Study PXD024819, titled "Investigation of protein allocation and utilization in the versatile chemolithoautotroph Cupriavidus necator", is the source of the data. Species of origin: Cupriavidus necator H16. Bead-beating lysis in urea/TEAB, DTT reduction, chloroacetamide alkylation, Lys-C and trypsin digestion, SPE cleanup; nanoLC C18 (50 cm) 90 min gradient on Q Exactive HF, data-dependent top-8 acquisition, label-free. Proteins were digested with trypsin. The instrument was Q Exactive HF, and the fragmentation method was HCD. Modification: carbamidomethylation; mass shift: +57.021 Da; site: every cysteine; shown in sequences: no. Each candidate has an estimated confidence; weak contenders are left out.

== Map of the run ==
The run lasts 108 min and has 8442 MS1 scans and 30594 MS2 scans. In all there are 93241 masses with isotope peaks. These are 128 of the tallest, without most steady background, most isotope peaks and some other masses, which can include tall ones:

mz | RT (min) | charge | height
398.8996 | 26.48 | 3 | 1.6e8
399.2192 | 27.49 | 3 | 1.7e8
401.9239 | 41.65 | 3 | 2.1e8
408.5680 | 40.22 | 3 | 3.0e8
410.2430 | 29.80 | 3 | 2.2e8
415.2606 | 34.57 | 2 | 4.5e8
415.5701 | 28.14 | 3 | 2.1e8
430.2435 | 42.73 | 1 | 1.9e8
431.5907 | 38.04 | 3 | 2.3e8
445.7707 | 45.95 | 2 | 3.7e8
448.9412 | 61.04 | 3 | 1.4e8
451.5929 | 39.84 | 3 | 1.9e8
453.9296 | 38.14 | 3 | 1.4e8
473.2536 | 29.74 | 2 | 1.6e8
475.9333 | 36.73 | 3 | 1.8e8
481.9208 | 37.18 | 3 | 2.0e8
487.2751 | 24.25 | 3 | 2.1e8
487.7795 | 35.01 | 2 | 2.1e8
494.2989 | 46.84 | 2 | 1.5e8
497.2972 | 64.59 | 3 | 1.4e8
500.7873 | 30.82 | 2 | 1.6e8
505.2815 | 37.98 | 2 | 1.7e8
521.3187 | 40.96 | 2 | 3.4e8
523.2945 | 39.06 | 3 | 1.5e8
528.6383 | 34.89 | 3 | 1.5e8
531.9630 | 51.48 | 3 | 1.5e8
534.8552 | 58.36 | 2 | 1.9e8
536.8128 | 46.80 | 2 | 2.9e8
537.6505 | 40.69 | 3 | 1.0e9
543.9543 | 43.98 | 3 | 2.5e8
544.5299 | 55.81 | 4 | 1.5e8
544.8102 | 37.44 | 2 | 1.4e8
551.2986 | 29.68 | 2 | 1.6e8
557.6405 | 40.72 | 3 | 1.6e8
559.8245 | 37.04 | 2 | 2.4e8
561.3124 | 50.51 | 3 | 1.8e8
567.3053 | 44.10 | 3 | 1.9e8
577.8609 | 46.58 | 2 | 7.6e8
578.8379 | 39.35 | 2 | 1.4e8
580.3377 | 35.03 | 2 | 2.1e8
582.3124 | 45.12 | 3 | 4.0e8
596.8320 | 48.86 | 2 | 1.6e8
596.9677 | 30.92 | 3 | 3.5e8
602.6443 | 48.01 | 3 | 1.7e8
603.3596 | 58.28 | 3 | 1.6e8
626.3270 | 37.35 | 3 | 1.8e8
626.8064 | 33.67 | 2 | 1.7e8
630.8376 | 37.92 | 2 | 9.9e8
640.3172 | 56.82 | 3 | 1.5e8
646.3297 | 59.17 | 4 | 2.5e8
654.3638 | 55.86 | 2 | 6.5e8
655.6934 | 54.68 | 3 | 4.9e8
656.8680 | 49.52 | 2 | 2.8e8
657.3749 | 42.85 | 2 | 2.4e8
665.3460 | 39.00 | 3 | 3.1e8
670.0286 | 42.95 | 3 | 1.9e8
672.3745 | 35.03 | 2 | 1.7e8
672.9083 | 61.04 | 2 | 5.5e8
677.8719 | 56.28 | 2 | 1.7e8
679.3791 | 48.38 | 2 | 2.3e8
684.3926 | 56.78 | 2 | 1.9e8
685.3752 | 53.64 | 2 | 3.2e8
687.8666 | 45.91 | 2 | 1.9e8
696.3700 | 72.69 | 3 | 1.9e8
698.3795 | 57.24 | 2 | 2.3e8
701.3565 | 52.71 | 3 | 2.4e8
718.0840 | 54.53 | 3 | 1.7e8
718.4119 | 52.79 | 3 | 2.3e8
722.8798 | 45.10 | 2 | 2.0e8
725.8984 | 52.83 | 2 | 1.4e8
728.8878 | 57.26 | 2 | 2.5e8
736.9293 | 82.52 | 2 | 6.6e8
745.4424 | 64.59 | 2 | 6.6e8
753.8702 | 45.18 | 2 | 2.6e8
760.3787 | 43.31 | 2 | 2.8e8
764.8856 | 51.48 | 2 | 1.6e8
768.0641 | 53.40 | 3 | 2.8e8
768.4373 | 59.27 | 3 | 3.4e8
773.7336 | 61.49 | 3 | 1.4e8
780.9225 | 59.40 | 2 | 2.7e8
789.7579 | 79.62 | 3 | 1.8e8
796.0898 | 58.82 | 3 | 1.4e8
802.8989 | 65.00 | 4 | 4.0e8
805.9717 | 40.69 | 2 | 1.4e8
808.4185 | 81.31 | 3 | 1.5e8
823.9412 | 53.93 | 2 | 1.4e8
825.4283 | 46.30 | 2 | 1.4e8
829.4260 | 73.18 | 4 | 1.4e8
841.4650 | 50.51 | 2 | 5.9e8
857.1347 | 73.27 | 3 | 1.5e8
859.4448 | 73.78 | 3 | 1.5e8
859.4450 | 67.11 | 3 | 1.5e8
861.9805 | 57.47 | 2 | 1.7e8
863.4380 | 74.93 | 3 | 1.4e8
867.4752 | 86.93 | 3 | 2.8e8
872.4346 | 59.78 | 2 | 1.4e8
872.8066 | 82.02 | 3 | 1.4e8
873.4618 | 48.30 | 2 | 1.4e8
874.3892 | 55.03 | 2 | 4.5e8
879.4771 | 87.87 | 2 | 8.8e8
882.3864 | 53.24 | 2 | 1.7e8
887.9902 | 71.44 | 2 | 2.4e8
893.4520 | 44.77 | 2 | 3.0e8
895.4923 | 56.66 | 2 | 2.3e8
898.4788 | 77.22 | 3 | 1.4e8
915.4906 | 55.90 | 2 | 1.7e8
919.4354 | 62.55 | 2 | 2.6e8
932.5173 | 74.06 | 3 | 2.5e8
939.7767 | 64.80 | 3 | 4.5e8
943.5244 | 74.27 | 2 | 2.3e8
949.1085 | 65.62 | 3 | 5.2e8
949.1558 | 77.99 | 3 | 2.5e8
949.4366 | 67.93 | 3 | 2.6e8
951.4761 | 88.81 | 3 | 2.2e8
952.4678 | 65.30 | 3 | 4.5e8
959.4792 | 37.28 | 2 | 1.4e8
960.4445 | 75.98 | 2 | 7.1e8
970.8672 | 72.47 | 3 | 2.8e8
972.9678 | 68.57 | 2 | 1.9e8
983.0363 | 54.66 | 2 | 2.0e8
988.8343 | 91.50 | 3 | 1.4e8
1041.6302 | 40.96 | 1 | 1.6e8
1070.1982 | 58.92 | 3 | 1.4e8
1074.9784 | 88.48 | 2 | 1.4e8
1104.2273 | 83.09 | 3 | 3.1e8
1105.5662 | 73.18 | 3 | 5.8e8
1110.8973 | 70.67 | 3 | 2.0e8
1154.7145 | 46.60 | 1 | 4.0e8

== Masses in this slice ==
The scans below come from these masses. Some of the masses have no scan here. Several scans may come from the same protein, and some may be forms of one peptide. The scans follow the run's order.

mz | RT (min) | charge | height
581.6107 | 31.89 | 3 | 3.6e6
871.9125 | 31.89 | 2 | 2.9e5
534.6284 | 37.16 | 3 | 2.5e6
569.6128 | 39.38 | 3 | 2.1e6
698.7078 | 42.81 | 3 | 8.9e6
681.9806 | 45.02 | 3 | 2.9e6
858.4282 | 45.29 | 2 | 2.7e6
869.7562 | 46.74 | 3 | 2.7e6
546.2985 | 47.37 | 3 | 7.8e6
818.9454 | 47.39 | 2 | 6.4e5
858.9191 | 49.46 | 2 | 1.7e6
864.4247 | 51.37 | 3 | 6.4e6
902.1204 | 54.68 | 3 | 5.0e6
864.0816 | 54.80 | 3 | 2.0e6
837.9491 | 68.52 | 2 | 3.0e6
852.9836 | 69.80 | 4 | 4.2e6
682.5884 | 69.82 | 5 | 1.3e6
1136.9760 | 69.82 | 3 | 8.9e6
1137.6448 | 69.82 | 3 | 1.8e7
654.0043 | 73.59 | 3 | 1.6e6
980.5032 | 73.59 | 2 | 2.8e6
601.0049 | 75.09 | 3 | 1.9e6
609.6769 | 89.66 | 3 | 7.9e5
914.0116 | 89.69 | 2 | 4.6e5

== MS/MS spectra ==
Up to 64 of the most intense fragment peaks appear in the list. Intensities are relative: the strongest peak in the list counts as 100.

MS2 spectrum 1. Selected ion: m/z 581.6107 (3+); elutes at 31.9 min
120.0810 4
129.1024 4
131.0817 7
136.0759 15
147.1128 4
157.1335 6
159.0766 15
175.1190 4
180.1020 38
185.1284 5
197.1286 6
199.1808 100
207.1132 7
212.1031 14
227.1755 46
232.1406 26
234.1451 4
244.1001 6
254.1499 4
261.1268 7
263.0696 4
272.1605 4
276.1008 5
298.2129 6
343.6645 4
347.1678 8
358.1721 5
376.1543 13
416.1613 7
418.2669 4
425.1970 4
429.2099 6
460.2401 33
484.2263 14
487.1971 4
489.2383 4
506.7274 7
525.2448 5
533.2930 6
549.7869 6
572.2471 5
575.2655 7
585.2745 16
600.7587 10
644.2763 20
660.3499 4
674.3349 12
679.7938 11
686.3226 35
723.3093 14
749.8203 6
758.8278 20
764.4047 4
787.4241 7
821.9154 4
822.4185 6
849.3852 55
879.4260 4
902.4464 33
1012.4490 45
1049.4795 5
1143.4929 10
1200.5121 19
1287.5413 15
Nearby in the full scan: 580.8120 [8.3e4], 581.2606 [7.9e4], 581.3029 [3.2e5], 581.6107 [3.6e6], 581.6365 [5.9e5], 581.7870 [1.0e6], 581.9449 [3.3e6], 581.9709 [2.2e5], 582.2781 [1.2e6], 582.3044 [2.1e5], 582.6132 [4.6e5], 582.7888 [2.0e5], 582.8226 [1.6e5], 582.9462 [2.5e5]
Top candidate: LLASASGMYYTTHDGR (prob. 99%)
Protein: Aspartate aminotransferase family protein (aptA, Q0KEZ8)
Ions assigned:
131.0817	internal AS-CO
136.0759	imm(Y)
157.1335	internal LA-CO
159.0766	internal AS
175.1190	y1
185.1284	internal LA
199.1808	a2
227.1755	b2
232.1406	y2
254.1499	internal LAS-H2O
272.1605	internal LAS
276.1008	internal SGM
298.2129	b3
343.6645	y6^2
347.1678	y3
425.1970	y7^2
484.2263	y4
506.7274	y8^2
572.2471	y9^2
585.2745	y5
600.7587	y10^2
644.2763	y11^2
679.7938	y12^2
686.3226	y6
723.3093	y13^2
749.8203	y14-H2O^2
758.8278	y14^2
849.3852	y7
1012.4490	y8
1143.4929	y9
1200.5121	y10
1287.5413	y11
Further peaks fit a co-eluting peptide: LM[+15.9949]DIVDPTDK/2 at m/z 581.79, with y1 147.1128, b2 261.1268, b3 376.1543, y4 460.2401, b4 489.2383, y5 575.2655, y6 674.3349, y7 787.4241, y8 902.4464, y9 1049.4795

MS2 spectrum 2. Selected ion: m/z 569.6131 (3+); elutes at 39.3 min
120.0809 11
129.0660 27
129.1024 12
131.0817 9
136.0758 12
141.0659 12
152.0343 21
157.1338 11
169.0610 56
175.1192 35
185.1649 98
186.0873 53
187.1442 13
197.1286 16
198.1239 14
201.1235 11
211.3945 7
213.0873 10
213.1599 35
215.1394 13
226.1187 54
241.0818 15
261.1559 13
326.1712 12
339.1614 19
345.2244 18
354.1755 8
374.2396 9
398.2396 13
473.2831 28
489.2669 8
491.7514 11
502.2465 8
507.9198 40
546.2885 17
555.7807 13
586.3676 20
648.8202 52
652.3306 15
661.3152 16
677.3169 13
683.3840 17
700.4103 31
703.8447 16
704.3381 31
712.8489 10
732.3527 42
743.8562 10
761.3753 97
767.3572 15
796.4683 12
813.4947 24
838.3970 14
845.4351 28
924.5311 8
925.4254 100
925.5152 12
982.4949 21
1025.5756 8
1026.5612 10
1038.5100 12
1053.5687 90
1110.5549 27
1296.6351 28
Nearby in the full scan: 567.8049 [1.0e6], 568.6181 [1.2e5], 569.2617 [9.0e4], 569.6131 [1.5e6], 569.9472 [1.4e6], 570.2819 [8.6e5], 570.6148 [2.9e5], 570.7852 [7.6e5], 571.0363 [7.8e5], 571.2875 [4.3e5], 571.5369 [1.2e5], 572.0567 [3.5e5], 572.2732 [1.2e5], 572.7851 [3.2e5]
Top candidate: GQPQWGAHLADELER (prob. 99%)
Protein: Aspartate aminotransferase family protein (aptA, Q0KEZ8)
Ions assigned:
169.0610	b2-NH3
175.1192	y1
186.0873	b2
354.1755	internal QPQ
491.7514	y8^2
507.9198	y13^3
546.2885	y4
555.7807	y10^2
648.8202	y11^2
661.3152	y5
677.3169	internal PQWGAH
703.8447	y12-H2O^2
704.3381	y12-NH3^2
712.8489	y12^2
732.3527	y6
761.3753	y13^2
845.4351	y7
982.4949	y8
1110.5549	y10
1296.6351	y11

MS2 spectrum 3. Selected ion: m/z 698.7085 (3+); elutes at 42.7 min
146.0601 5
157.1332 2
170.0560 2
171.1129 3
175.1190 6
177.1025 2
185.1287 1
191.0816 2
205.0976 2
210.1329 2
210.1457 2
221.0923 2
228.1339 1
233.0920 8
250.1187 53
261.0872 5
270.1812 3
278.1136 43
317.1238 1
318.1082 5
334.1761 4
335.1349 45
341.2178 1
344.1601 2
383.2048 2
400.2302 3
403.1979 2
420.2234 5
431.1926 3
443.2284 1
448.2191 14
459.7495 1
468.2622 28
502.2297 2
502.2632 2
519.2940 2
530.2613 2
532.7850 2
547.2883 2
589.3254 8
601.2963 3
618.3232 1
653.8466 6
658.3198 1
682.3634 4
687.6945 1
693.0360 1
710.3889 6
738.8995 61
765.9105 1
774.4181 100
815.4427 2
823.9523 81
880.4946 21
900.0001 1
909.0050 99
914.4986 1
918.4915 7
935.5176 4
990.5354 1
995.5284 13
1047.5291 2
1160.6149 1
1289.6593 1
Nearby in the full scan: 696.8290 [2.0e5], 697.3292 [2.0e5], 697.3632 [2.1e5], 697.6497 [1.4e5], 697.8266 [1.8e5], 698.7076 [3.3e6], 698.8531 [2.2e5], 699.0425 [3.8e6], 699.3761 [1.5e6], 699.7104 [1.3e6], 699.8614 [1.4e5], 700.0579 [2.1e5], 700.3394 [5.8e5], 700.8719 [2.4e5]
Top candidate: NYGLVAGIELEPRPGQPGAR (prob. 99%)
Protein: Aspartate aminotransferase family protein (aptA, Q0KEZ8)
Ions assigned:
171.1129	internal GL
175.1190	y1
221.0923	internal YG
228.1339	internal VAG
250.1187	a2
261.0872	b2-NH3
270.1812	internal GLV
278.1136	b2
317.1238	b3-H2O
318.1082	b3-NH3
334.1761	internal YGL
335.1349	b3
341.2178	internal GLVA
383.2048	y4-NH3
400.2302	y4
420.2234	a4
431.1926	b4-NH3
448.2191	b4
459.7495	y9-NH3^2
468.2622	y9^2
519.2940	a5
530.2613	b5-NH3
532.7850	y10^2
547.2883	b5
589.3254	y11^2
601.2963	b6-NH3
618.3232	b6
653.8466	y12^2
658.3198	b7-NH3
682.3634	y7
693.0360	precursor-NH3^3
710.3889	y13^2
738.8995	y14^2
765.9105	y15-NH3^2
774.4181	y15^2
815.4427	y16-NH3^2
823.9523	y16^2
880.4946	y17^2
900.0001	y18-H2O^2
909.0050	y18^2
918.4915	y9-NH3
935.5176	y9
990.5354	y19^2
1047.5291	y10-NH3
1160.6149	y11-NH3
1289.6593	y12-NH3

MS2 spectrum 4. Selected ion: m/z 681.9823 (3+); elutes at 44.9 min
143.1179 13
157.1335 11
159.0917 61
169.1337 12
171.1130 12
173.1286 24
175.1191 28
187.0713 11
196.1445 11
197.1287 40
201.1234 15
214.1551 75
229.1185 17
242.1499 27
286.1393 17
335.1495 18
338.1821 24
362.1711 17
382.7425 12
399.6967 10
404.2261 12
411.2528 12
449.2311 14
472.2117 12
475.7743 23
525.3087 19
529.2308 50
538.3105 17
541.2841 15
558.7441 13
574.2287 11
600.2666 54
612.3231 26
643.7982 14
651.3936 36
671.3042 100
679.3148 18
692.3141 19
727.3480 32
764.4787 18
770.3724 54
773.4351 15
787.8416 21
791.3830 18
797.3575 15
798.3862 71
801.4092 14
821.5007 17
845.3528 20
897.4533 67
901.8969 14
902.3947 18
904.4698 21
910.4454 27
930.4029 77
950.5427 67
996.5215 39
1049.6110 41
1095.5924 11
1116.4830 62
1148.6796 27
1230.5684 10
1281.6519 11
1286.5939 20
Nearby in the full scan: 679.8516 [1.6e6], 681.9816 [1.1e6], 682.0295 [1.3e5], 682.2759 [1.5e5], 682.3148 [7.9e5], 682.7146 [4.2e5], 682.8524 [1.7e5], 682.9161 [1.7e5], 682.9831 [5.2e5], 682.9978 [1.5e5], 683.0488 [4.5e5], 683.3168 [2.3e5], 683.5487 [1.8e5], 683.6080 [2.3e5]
Top candidate: QILDGCAGLWCVAAGHCR (prob. 99%)
Protein: Aspartate aminotransferase family protein (aptA, Q0KEZ8)
Ions assigned:
143.1179	internal GL-CO
159.0917	imm(W)
171.1130	internal GL
175.1191	y1
201.1234	internal LD-CO
214.1551	a2
229.1185	internal LD
242.1499	b2
286.1393	internal LDG
335.1495	y2
472.2117	y3
529.2308	y4
558.7441	y9^2
600.2666	y5
643.7982	y11^2
671.3042	y6
679.3148	y12^2
770.3724	y7
787.8416	y14^2
797.3575	b8-H2O
845.3528	y15^2
901.8969	y16^2
902.3947	y16^2 isotope
910.4454	b9-H2O
930.4029	y8
1116.4830	y9
1286.5939	y11

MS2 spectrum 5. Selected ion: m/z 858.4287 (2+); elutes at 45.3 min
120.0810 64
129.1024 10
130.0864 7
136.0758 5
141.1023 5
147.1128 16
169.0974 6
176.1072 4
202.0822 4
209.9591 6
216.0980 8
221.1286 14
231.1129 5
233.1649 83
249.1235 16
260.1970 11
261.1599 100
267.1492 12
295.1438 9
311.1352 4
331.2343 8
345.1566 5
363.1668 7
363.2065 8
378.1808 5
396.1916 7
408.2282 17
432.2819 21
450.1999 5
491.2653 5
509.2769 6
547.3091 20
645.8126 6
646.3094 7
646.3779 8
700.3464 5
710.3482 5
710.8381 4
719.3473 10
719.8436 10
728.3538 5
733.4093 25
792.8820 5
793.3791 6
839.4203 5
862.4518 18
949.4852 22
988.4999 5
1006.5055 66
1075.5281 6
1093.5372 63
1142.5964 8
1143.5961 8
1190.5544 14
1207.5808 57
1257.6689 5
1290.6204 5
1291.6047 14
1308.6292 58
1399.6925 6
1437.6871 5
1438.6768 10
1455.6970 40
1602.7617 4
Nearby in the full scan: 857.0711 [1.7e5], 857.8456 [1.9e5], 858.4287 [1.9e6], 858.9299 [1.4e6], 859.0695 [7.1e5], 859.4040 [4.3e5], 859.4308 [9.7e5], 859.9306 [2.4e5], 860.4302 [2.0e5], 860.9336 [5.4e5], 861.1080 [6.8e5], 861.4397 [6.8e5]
Top candidate: IFFTNSGSESVDTALK (prob. 99%)
Protein: Aspartate aminotransferase family protein (aptA, Q0KEZ8)
Ions assigned:
120.0810	imm(F)
129.1024	y1-H2O
130.0864	y1-NH3
147.1128	y1
202.0822	internal NS
216.0980	internal TN
221.1286	internal FT-CO
231.1129	internal FT-H2O
233.1649	a2
249.1235	internal FT
260.1970	y2
261.1599	b2
267.1492	internal FF-CO
295.1438	internal FF
331.2343	y3
345.1566	internal FTN-H2O
363.1668	internal FTN
378.1808	internal FFT-H2O
396.1916	internal FFT
408.2282	b3
432.2819	y4
450.1999	internal FTNS
491.2653	b4-H2O
509.2769	b4
547.3091	y5
645.8126	y13-H2O^2
646.3094	y13-NH3^2
646.3779	y6
710.3482	b6
719.3473	y14-H2O^2
719.8436	y14-NH3^2
728.3538	y14^2
733.4093	y7
792.8820	y15-H2O^2
793.3791	y15-NH3^2
862.4518	y8
949.4852	y9
988.4999	y10-H2O
1006.5055	y10
1075.5281	y11-H2O
1093.5372	y11
1190.5544	y12-NH3
1207.5808	y12
1290.6204	y13-H2O
1291.6047	y13-NH3
1308.6292	y13
1437.6871	y14-H2O
1455.6970	y14
1602.7617	y15

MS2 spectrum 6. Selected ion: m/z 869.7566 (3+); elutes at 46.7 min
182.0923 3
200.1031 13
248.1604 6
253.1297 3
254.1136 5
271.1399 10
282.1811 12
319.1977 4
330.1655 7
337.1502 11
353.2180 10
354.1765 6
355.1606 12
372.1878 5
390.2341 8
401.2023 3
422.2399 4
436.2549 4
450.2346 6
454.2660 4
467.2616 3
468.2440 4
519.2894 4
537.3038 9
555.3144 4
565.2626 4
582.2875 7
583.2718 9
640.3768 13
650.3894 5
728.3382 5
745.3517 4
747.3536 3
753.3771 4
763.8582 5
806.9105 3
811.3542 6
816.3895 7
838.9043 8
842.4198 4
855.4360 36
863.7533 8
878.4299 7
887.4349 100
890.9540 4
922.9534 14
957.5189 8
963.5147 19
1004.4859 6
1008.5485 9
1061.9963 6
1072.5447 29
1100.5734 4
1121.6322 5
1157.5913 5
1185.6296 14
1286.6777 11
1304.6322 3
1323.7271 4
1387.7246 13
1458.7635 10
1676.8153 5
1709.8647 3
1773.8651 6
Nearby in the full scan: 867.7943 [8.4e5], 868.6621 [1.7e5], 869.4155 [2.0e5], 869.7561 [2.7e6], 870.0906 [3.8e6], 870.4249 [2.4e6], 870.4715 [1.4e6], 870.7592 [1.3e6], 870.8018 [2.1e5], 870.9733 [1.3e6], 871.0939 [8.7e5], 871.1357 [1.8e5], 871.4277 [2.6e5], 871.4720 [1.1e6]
Top candidate: QAATLDYAPPFQM[+15.9949]GHPLSFEAATK (prob. 98%)
Protein: Aspartate aminotransferase family protein (aptA, Q0KEZ8)
Ions assigned:
182.0923	b2-H2O
200.1031	b2
248.1604	y2
253.1297	b3-H2O
254.1136	b3-NH3
271.1399	b3
319.1977	y3
330.1655	internal TLD
354.1765	b4-H2O
355.1606	b4-NH3
372.1878	b4
390.2341	y4
401.2023	internal ATLD
467.2616	b5-H2O
468.2440	b5-NH3
582.2875	b6-H2O
583.2718	b6-NH3
745.3517	b7-H2O
753.3771	y7
806.9105	y15-CH4SO^2
816.3895	b8-H2O
838.9043	y15^2
855.4360	y16-CH4SO^2
863.7533	precursor-H2O^3
878.4299	y16-H2O^2
887.4349	y16^2
890.9540	y17-CH4SO^2
922.9534	y17^2
963.5147	y9
1004.4859	y18^2
1061.9963	y19^2
1100.5734	y10
1157.5913	y11
1304.6322	y12
1676.8153	y15
1709.8647	y16-CH4SO
1773.8651	y16

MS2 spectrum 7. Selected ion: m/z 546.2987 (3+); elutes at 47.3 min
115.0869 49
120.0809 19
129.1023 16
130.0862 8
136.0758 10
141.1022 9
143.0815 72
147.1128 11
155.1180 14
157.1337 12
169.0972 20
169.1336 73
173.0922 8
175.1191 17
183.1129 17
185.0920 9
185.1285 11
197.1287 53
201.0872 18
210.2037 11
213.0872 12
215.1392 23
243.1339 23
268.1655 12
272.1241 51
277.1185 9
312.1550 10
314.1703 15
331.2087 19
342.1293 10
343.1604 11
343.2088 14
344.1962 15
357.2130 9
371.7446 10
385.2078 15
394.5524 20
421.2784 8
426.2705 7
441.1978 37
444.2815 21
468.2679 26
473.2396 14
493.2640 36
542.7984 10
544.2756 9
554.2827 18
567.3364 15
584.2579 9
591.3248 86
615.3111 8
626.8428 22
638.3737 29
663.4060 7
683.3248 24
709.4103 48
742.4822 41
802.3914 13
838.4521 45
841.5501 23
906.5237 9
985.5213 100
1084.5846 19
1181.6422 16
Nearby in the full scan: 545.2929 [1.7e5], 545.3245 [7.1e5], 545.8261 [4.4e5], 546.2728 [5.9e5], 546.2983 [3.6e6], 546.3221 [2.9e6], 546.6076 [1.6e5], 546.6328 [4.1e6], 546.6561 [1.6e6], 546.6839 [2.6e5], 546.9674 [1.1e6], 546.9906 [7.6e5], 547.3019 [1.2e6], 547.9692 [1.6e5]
Top candidate: AAELAPVFEAAVHGVR (prob. 99%)
Protein: Aspartate aminotransferase family protein (aptA, Q0KEZ8)
Ions assigned:
115.0869	a2
120.0809	imm(F)
141.1022	internal AP-CO
143.0815	b2
157.1337	internal LA-CO
169.0972	internal AP
169.1336	internal PV-CO
173.0922	internal AE-CO
175.1191	y1
185.1285	internal LA
197.1287	internal PV
201.0872	internal AE
215.1392	internal EL-CO
243.1339	internal EL
268.1655	internal APV
272.1241	b3
277.1185	internal FE
314.1703	internal AEL
331.2087	y3
344.1962	internal PVF
357.2130	a4
385.2078	b4
468.2679	y4
473.2396	internal PVFE
493.2640	y9^2
542.7984	y10^2
544.2756	internal PVFEA
567.3364	y5
591.3248	y11^2
615.3111	internal PVFEAA
626.8428	y12^2
638.3737	y6
709.4103	y7
838.4521	y8
985.5213	y9
1084.5846	y10
1181.6422	y11

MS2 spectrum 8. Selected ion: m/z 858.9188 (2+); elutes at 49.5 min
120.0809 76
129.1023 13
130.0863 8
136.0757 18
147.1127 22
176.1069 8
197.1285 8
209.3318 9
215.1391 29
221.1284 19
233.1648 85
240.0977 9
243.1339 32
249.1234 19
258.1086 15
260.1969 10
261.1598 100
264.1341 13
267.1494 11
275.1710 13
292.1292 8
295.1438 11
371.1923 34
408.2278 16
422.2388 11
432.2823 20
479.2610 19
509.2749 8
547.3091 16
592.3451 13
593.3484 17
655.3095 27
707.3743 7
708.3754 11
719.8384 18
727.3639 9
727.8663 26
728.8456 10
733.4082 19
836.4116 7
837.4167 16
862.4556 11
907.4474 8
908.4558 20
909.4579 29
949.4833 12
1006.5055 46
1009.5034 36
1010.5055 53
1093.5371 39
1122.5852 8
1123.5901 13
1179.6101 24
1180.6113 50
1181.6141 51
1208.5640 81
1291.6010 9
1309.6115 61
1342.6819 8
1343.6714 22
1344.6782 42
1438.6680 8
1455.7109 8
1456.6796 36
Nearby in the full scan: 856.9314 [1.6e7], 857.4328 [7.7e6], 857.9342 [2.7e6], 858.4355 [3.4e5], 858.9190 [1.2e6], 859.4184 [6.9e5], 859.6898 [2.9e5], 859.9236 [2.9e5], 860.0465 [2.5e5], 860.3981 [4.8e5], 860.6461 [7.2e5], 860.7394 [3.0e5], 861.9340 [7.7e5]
Compared with scan 5, the neutral mass is about 0.98 Da heavier. Shared peaks include that scan's y2, y4, y5, y7, y8, y9, y10 and y11. Shifted by that mass, divided by the ion's charge: scan 5's y12 to 1208.5640, y13 to 1309.6115, y14 to 1456.6796, y14^2 to 728.8456.
Top candidate: IFFTN[+0.9840]SGSESVDTALK (prob. 99%)
Protein: Aspartate aminotransferase family protein (aptA, Q0KEZ8)
Ions assigned:
120.0809	imm(F)
129.1023	y1-H2O
130.0863	y1-NH3
147.1127	y1
221.1284	internal FT-CO
233.1648	a2
249.1234	internal FT
260.1969	y2
261.1598	b2
267.1494	internal FF-CO
295.1438	internal FF
408.2278	b3
432.2823	y4
509.2749	b4
547.3091	y5
655.3095	y13^2
719.8384	y14-H2O^2
728.8456	y14^2
733.4082	y7
862.4556	y8
949.4833	y9
1006.5055	y10
1093.5371	y11
1208.5640	y12
1291.6010	y13-H2O
1309.6115	y13
1438.6680	y14-H2O
1456.6796	y14

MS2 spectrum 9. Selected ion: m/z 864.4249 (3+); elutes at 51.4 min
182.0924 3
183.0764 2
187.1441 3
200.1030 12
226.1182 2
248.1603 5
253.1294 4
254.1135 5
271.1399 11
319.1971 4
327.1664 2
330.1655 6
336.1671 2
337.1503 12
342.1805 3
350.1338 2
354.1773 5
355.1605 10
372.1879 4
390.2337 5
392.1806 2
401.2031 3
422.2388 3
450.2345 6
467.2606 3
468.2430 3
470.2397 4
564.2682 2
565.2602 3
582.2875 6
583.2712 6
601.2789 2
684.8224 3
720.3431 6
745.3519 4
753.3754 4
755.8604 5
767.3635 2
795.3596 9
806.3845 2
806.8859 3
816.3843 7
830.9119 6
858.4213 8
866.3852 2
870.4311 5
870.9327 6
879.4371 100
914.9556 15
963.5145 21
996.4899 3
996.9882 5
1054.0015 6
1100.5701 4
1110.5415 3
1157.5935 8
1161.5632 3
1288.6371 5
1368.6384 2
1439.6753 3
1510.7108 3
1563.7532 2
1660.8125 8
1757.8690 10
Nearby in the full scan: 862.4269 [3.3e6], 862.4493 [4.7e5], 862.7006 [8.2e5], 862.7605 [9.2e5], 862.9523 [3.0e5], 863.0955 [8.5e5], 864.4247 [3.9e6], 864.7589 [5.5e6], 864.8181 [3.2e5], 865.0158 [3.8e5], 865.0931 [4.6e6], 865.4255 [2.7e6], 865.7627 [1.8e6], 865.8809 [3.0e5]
Relative to scan 6, this peptide measures about 16.00 Da lighter. The peaks in common include scan 6's b4, y2, y3, y4, y7, y9, y10 and y11. Moved by the same mass, divided by the ion's charge: scan 6's y12 to 1288.6371, y15 to 1660.8125, y15^2 to 830.9119, y16 to 1757.8690, y16^2 to 879.4371.
Top candidate: QAATLDYAPPFQMGHPLSFEAATK (prob. 99%)
Protein: Aspartate aminotransferase family protein (aptA, Q0KEZ8)
Ions assigned:
182.0924	b2-H2O
183.0764	b2-NH3
200.1030	b2
248.1603	y2
253.1294	b3-H2O
254.1135	b3-NH3
271.1399	b3
319.1971	y3
330.1655	internal TLD
342.1805	internal PPF
350.1338	internal DYA
354.1773	b4-H2O
355.1605	b4-NH3
372.1879	b4
390.2337	y4
392.1806	internal LDY
401.2031	internal ATLD
467.2606	b5-H2O
468.2430	b5-NH3
470.2397	internal PPFQ
582.2875	b6-H2O
583.2712	b6-NH3
601.2789	internal PPFQM
745.3519	b7-H2O
753.3754	y7
816.3843	b8-H2O
830.9119	y15^2
858.4213	precursor-H2O^3
870.4311	y16-H2O^2
870.9327	y16-H2O^2 isotope
879.4371	y16^2
914.9556	y17^2
963.5145	y9
996.4899	y18^2
996.9882	y18^2 isotope
1054.0015	y19^2
1100.5701	y10
1110.5415	y20^2
1157.5935	y11
1288.6371	y12
1563.7532	y14
1660.8125	y15
1757.8690	y16

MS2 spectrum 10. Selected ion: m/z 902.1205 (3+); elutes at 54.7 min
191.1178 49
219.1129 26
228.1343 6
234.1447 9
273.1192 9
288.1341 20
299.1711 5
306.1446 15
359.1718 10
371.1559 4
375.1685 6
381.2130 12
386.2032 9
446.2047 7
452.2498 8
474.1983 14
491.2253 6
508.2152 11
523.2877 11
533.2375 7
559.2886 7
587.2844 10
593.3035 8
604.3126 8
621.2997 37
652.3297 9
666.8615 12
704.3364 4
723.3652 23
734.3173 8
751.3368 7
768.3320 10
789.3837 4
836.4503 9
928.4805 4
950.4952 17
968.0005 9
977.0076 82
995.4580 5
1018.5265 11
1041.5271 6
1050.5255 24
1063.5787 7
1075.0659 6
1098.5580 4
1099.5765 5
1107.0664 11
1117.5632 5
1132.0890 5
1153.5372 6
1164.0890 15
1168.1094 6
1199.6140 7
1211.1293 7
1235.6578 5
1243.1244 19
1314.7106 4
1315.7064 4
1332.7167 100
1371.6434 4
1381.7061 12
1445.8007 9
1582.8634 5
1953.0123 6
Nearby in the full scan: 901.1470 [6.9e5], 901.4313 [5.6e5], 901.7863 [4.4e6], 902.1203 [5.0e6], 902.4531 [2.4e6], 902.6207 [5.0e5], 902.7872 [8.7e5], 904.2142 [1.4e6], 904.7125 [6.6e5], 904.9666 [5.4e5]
Top candidate: AFSANLM[+15.9949]PGTDHLPATLNIAEAAFSK selected as M+1 (prob. 99%)
Protein: Aspartate aminotransferase family protein (aptA, Q0KEZ8)
Ions assigned:
191.1178	a2
219.1129	b2
228.1343	internal NL
234.1447	y2
273.1192	internal SAN
288.1341	b3-H2O
299.1711	internal ANL
306.1446	b3
359.1718	b4-H2O
371.1559	internal PGTD
375.1685	internal NLM[+15.9949]
381.2130	y3
386.2032	internal SANL
446.2047	internal ANLM[+15.9949]
452.2498	y4
474.1983	b5-NH3
491.2253	b5
508.2152	internal PGTDH
523.2877	y5
587.2844	b6-NH3
604.3126	b6
621.2997	internal PGTDHL
652.3297	y6
666.8615	y13^2
723.3652	y7
734.3173	b7-NH3
836.4503	y8
928.4805	y18^2
950.4952	y9
968.0005	y19-H2O^2
977.0076	y19^2
1018.5265	y20-CH4SO^2
1041.5271	y20-H2O^2
1050.5255	y20^2
1063.5787	y10
1075.0659	y21-CH4SO^2
1098.5580	y21-NH3^2
1107.0664	y21^2
1132.0890	y22-CH4SO^2
1164.0890	y22^2
1199.6140	y23^2
1211.1293	y24-CH4SO^2
1235.6578	y12
1243.1244	y24^2
1314.7106	y13-H2O
1315.7064	y13-H2O isotope
1332.7167	y13
1371.6434	b13
1445.8007	y14
1582.8634	y15
1953.0123	y19

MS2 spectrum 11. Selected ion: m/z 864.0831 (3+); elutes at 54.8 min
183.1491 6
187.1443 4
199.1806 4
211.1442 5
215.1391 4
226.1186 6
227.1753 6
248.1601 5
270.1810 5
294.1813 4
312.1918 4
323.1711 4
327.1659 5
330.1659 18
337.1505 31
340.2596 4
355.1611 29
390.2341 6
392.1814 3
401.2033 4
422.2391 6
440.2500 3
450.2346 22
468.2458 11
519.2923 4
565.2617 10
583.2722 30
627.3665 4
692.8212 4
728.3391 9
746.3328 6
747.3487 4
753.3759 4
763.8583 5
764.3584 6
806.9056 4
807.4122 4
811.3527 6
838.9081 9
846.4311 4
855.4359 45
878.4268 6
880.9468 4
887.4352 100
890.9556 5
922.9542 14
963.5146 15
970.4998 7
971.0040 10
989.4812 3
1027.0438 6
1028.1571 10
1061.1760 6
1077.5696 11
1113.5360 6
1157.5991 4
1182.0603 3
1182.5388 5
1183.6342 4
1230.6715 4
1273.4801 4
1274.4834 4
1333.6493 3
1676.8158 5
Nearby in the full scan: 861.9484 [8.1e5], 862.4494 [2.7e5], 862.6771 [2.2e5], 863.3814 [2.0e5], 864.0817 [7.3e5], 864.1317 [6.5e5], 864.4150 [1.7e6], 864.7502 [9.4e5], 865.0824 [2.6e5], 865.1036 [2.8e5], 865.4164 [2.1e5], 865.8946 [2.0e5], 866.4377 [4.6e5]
Relative to scan 6, the neutral mass is about 17.02 Da lighter. The peaks in common include that scan's y4, y7, y9, y11, y15, y15^2, y16^2 and y17^2. Moved by the same mass: scan 6's b4 to 355.1611.
Top candidate: [-17.0265]-QAATLDYAPPFQM[+15.9949]GHPLSFEAATK (prob. 90%)
Protein: Aspartate aminotransferase family protein (aptA, Q0KEZ8)
Ions assigned:
183.1491	internal PL-CO
187.1443	internal TL-CO
211.1442	internal PL
215.1391	internal TL
226.1186	a3
248.1601	y2
327.1659	a4
330.1659	internal TLD
337.1505	b4-H2O
355.1611	b4
390.2341	y4
392.1814	internal LDY
401.2033	internal ATLD
440.2500	a5
450.2346	b5-H2O
468.2458	b5
565.2617	b6-H2O
583.2722	b6
746.3328	b7
753.3759	y7
806.9056	y15-CH4SO^2
807.4122	y15-CH4SO^2 isotope
838.9081	y15^2
855.4359	y16-CH4SO^2
878.4268	y16-H2O^2
887.4352	y16^2
890.9556	y17-CH4SO^2
922.9542	y17^2
963.5146	y9
1157.5991	y11
1676.8158	y15

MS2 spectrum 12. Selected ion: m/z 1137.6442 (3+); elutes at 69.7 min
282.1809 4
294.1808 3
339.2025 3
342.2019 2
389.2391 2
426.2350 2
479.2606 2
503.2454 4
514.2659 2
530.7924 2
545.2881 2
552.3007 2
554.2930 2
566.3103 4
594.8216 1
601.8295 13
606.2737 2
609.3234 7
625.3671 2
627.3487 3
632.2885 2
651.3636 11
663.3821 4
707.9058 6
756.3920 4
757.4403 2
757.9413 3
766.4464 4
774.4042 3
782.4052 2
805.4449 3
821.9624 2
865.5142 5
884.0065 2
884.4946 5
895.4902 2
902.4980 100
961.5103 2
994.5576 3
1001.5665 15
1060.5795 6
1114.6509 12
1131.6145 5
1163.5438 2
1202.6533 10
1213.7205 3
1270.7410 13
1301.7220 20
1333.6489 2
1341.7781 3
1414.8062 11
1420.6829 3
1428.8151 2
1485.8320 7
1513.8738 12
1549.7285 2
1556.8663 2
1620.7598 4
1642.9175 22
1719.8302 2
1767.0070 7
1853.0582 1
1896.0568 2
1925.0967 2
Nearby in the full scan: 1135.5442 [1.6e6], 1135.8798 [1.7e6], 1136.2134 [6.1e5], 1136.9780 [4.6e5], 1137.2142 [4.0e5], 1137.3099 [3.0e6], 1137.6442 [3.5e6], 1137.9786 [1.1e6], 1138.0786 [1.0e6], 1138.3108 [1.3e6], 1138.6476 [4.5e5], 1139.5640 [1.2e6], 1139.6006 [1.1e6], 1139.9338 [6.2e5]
Top candidate: ILALHDPSNVAAVIVEPLAGSAGVLVPPVGYLEK selected as M+2 (prob. 99%)
Protein: Aspartate aminotransferase family protein (aptA, Q0KEZ8)
Ions assigned:
282.1809	internal PLA
294.1808	internal VPP
339.2025	internal PLAG
342.2019	internal IVE
389.2391	y3
426.2350	internal PLAGS
514.2659	internal PPVGY
530.7924	b10^2
552.3007	y4
566.3103	b11^2
601.8295	b12^2
609.3234	y5
627.3487	internal PPVGYL
651.3636	b13^2
663.3821	b6
707.9058	b14^2
757.4403	b15^2
757.9413	b15^2 isotope
805.4449	y7
821.9624	b16^2
884.0065	y18^2
884.4946	y8-H2O
902.4980	y8
961.5103	b9
1001.5665	y9
1060.5795	b10
1114.6509	y10
1131.6145	b11
1202.6533	b12
1213.7205	y11
1270.7410	y12
1301.7220	b13
1341.7781	y13
1414.8062	b14
1428.8151	y14
1485.8320	y15
1513.8738	b15
1556.8663	y16
1642.9175	b16
1767.0070	y18
1853.0582	b18
1896.0568	y19

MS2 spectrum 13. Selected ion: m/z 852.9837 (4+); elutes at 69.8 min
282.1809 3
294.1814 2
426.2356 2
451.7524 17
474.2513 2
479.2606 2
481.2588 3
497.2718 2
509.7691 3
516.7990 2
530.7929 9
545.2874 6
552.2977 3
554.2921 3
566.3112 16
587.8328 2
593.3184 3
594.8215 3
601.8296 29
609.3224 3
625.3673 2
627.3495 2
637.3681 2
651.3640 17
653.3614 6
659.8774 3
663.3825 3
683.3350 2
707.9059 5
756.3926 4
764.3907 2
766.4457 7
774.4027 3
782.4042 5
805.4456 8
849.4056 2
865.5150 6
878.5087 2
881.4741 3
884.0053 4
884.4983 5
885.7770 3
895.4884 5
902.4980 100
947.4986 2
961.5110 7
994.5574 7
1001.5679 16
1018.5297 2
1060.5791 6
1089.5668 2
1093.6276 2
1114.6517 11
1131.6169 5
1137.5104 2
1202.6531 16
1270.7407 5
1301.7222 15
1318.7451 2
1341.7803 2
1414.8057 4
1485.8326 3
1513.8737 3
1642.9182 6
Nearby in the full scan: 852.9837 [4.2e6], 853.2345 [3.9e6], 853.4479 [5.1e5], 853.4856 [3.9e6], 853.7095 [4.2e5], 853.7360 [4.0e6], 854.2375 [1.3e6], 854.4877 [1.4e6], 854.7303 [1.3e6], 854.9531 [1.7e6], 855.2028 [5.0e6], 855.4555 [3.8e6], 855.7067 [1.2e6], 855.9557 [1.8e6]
Top candidate: ILALHDPSNVAAVIVEPLAGSAGVLVPPVGYLEK (prob. 99%)
Protein: Aspartate aminotransferase family protein (aptA, Q0KEZ8)
Ions assigned:
282.1809	internal PLA
294.1814	internal VPP
426.2356	internal PLAGS
451.7524	y8^2
481.2588	b9^2
497.2718	internal PLAGSA
530.7929	b10^2
552.2977	y4
566.3112	b11^2
593.3184	b12-NH3^2
601.8296	b12^2
609.3224	y5
627.3495	internal PPVGYL
651.3640	b13^2
663.3825	b6
707.9059	b14^2
805.4456	y7
884.0053	y18^2
902.4980	y8
961.5110	b9
1001.5679	y9
1060.5791	b10
1114.6517	y10
1131.6169	b11
1202.6531	b12
1270.7407	y12
1301.7222	b13
1341.7803	y13
1414.8057	b14
1485.8326	y15
1513.8737	b15
1642.9182	b16

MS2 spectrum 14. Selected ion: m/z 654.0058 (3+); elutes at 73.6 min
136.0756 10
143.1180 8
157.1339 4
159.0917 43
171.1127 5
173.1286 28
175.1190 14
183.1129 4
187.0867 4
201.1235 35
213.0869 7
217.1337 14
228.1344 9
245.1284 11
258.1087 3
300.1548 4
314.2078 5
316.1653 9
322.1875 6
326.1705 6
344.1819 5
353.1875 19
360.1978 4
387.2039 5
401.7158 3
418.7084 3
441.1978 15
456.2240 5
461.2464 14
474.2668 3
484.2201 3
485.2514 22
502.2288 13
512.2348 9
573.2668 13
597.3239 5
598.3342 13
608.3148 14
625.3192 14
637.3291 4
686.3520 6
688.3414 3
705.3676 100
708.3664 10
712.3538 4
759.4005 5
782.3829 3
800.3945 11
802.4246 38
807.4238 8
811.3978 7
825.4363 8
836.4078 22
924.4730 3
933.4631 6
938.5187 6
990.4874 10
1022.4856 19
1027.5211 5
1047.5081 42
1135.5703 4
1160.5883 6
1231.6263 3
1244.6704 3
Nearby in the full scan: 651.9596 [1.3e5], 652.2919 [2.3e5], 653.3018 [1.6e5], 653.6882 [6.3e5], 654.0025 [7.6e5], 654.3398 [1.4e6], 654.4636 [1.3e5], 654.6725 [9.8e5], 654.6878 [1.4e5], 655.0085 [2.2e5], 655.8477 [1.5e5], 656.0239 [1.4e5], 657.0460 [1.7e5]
Top candidate: TVIPDLDALWMPFTANR (prob. 99%)
Protein: Aspartate aminotransferase family protein (aptA, Q0KEZ8)
Ions assigned:
159.0917	imm(W)
173.1286	a2
175.1190	y1
183.1129	b2-H2O
201.1235	b2
213.0869	internal PD
217.1337	internal PF-CO
245.1284	internal PF
300.1548	internal LDA
314.2078	b3
326.1705	internal IPD
344.1819	y6-H2O^2
353.1875	y6^2
360.1978	y3
418.7084	y7^2
441.1978	internal PDLD
461.2464	y4
512.2348	internal PDLDA
608.3148	y5
625.3192	internal PDLDAL
688.3414	y6-NH3
705.3676	y6
807.4238	b8-H2O
825.4363	b8
836.4078	y7
938.5187	b9
1022.4856	y8
1135.5703	y9

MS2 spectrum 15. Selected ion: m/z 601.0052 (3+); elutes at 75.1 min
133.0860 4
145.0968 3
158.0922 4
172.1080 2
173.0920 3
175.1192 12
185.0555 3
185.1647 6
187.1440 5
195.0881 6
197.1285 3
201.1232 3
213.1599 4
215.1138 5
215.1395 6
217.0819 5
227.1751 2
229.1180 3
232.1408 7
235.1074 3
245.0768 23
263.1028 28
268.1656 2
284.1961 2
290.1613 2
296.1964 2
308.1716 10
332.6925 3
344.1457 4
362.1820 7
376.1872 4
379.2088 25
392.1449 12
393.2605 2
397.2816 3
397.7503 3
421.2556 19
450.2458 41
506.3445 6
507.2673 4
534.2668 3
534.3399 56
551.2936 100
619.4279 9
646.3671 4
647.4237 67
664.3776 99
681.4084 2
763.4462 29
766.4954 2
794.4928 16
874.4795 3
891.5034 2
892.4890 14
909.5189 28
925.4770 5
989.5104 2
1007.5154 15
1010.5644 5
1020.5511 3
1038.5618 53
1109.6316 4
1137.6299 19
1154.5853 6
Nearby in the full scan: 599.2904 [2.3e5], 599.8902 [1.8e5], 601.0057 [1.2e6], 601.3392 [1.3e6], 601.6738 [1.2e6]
Top candidate: HGILLIFDEVITAFGR (prob. 99%)
Protein: Aspartate aminotransferase family protein (aptA, Q0KEZ8)
Ions assigned:
145.0968	internal TA-CO
158.0922	y1-NH3
173.0920	internal TA
175.1192	y1
185.1647	internal VI-CO
187.1440	internal IT-CO
195.0881	b2
197.1285	internal IT-H2O
201.1232	internal EV-CO
213.1599	internal VI
215.1138	y2-NH3
215.1395	internal IT
217.0819	internal DE-CO
227.1751	internal IL
229.1180	internal EV
232.1408	y2
235.1074	internal FD-CO
245.0768	internal DE
263.1028	internal FD
284.1961	internal GIL
290.1613	b3-H2O
308.1716	b3
332.6925	y6^2
344.1457	internal DEV
362.1820	y3-NH3
376.1872	internal IFD
379.2088	y3
392.1449	internal FDE
393.2605	a4
397.2816	internal GILL
397.7503	b7^2
421.2556	b4
450.2458	y4
506.3445	a5
534.2668	y5-NH3
534.3399	b5
551.2936	y5
619.4279	a6
646.3671	y6-H2O
647.4237	b6
664.3776	y6
763.4462	y7
766.4954	a7
794.4928	b7
874.4795	y8-H2O
891.5034	b8-H2O
892.4890	y8
909.5189	b8
989.5104	y9-H2O
1007.5154	y9
1010.5644	a9
1020.5511	b9-H2O
1038.5618	b9
1109.6316	a10
1137.6299	b10
1154.5853	y10

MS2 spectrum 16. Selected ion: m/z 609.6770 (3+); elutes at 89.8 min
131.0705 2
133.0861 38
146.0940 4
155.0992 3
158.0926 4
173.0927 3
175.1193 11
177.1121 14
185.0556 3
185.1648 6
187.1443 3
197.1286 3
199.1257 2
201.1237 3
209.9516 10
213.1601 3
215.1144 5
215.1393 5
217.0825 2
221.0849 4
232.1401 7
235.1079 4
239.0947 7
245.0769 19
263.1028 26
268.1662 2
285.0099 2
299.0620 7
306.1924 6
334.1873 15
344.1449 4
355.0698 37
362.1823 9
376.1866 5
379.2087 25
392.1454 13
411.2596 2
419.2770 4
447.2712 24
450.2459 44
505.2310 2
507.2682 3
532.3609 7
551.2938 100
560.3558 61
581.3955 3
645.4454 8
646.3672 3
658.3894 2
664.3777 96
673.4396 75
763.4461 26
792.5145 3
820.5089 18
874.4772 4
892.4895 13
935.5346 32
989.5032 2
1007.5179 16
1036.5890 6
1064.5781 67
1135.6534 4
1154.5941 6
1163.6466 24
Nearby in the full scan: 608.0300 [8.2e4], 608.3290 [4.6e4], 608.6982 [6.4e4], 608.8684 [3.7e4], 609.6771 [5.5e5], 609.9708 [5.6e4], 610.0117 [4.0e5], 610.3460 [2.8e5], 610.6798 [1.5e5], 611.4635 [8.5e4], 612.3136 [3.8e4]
Compared with scan 15, this peptide measures about 26.02 Da heavier. The peaks in common include scan 15's y3, y4, y5, y6, y7, y8, y9 and y10. Shifted by that mass: scan 15's b3 to 334.1873, b4 to 447.2712, b5 to 560.3558, b6 to 673.4396, b7 to 820.5089.
Top candidate: [+26.0157]-HGILLIFDEVITAFGR (prob. 85%)
Protein: Aspartate aminotransferase family protein (aptA, Q0KEZ8)
Ions assigned:
158.0926	y1-NH3
173.0927	internal TA
175.1193	y1
185.1648	internal VI-CO
187.1443	internal IT-CO
197.1286	internal IT-H2O
213.1601	internal VI
215.1144	y2-NH3
215.1393	internal IT
217.0825	internal DE-CO
232.1401	y2
235.1079	internal FD-CO
245.0769	internal DE
263.1028	internal FD
306.1924	a3
334.1873	b3
344.1449	internal DEV
362.1823	y3-NH3
376.1866	internal IFD
379.2087	y3
392.1454	internal FDE
419.2770	a4
447.2712	b4
450.2459	y4
505.2310	internal IFDE
532.3609	a5
551.2938	y5
560.3558	b5
645.4454	a6
646.3672	y6-H2O
664.3777	y6
673.4396	b6
763.4461	y7
792.5145	a7
820.5089	b7
874.4772	y8-H2O
892.4895	y8
935.5346	b8
989.5032	y9-H2O
1007.5179	y9
1036.5890	a9
1064.5781	b9
1135.6534	a10
1154.5941	y10
1163.6466	b10

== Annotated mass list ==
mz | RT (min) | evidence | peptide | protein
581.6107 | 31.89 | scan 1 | LLASASGMYYTTHDGR | aptA
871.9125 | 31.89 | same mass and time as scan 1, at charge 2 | LLASASGMYYTTHDGR | aptA
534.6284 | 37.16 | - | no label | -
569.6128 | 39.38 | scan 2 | GQPQWGAHLADELER | aptA
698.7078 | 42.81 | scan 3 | NYGLVAGIELEPRPGQPGAR | aptA
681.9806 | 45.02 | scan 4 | QILDGCAGLWCVAAGHCR | aptA
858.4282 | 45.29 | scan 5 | IFFTNSGSESVDTALK | aptA
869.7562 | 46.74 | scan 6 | QAATLDYAPPFQM[+15.9949]GHPLSFEAATK | aptA
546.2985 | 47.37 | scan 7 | AAELAPVFEAAVHGVR | aptA
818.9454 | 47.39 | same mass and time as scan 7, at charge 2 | AAELAPVFEAAVHGVR | aptA
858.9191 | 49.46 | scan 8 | IFFTN[+0.9840]SGSESVDTALK | aptA
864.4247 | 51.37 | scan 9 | QAATLDYAPPFQMGHPLSFEAATK | aptA
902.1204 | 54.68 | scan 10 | AFSANLM[+15.9949]PGTDHLPATLNIAEAAFSK selected as M+1 | aptA
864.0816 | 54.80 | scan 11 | [-17.0265]-QAATLDYAPPFQM[+15.9949]GHPLSFEAATK | aptA
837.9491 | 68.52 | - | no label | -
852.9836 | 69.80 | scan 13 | ILALHDPSNVAAVIVEPLAGSAGVLVPPVGYLEK | aptA
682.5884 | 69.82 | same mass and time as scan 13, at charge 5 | ILALHDPSNVAAVIVEPLAGSAGVLVPPVGYLEK | aptA
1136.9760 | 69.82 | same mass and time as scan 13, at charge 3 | ILALHDPSNVAAVIVEPLAGSAGVLVPPVGYLEK | aptA
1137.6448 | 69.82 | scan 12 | ILALHDPSNVAAVIVEPLAGSAGVLVPPVGYLEK selected as M+2 | aptA
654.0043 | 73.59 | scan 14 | TVIPDLDALWMPFTANR | aptA
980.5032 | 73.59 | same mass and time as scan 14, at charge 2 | TVIPDLDALWMPFTANR | aptA
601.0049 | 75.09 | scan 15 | HGILLIFDEVITAFGR | aptA
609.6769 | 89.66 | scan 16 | [+26.0157]-HGILLIFDEVITAFGR | aptA
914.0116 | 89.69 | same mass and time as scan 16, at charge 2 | [+26.0157]-HGILLIFDEVITAFGR | aptA

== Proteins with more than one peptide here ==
- Scans 1, 2, 3, 4, 5, 6, 7, 8, 9, 10, 11, 12, 13, 14, 15 and 16: 11 peptides of Aspartate aminotransferase family protein (aptA, Q0KEZ8). These scans cover residues 6-22, 30-63, 73-96, 108-123, 166-240, 248-263, 349-364 and 374-393 of its 443 residues.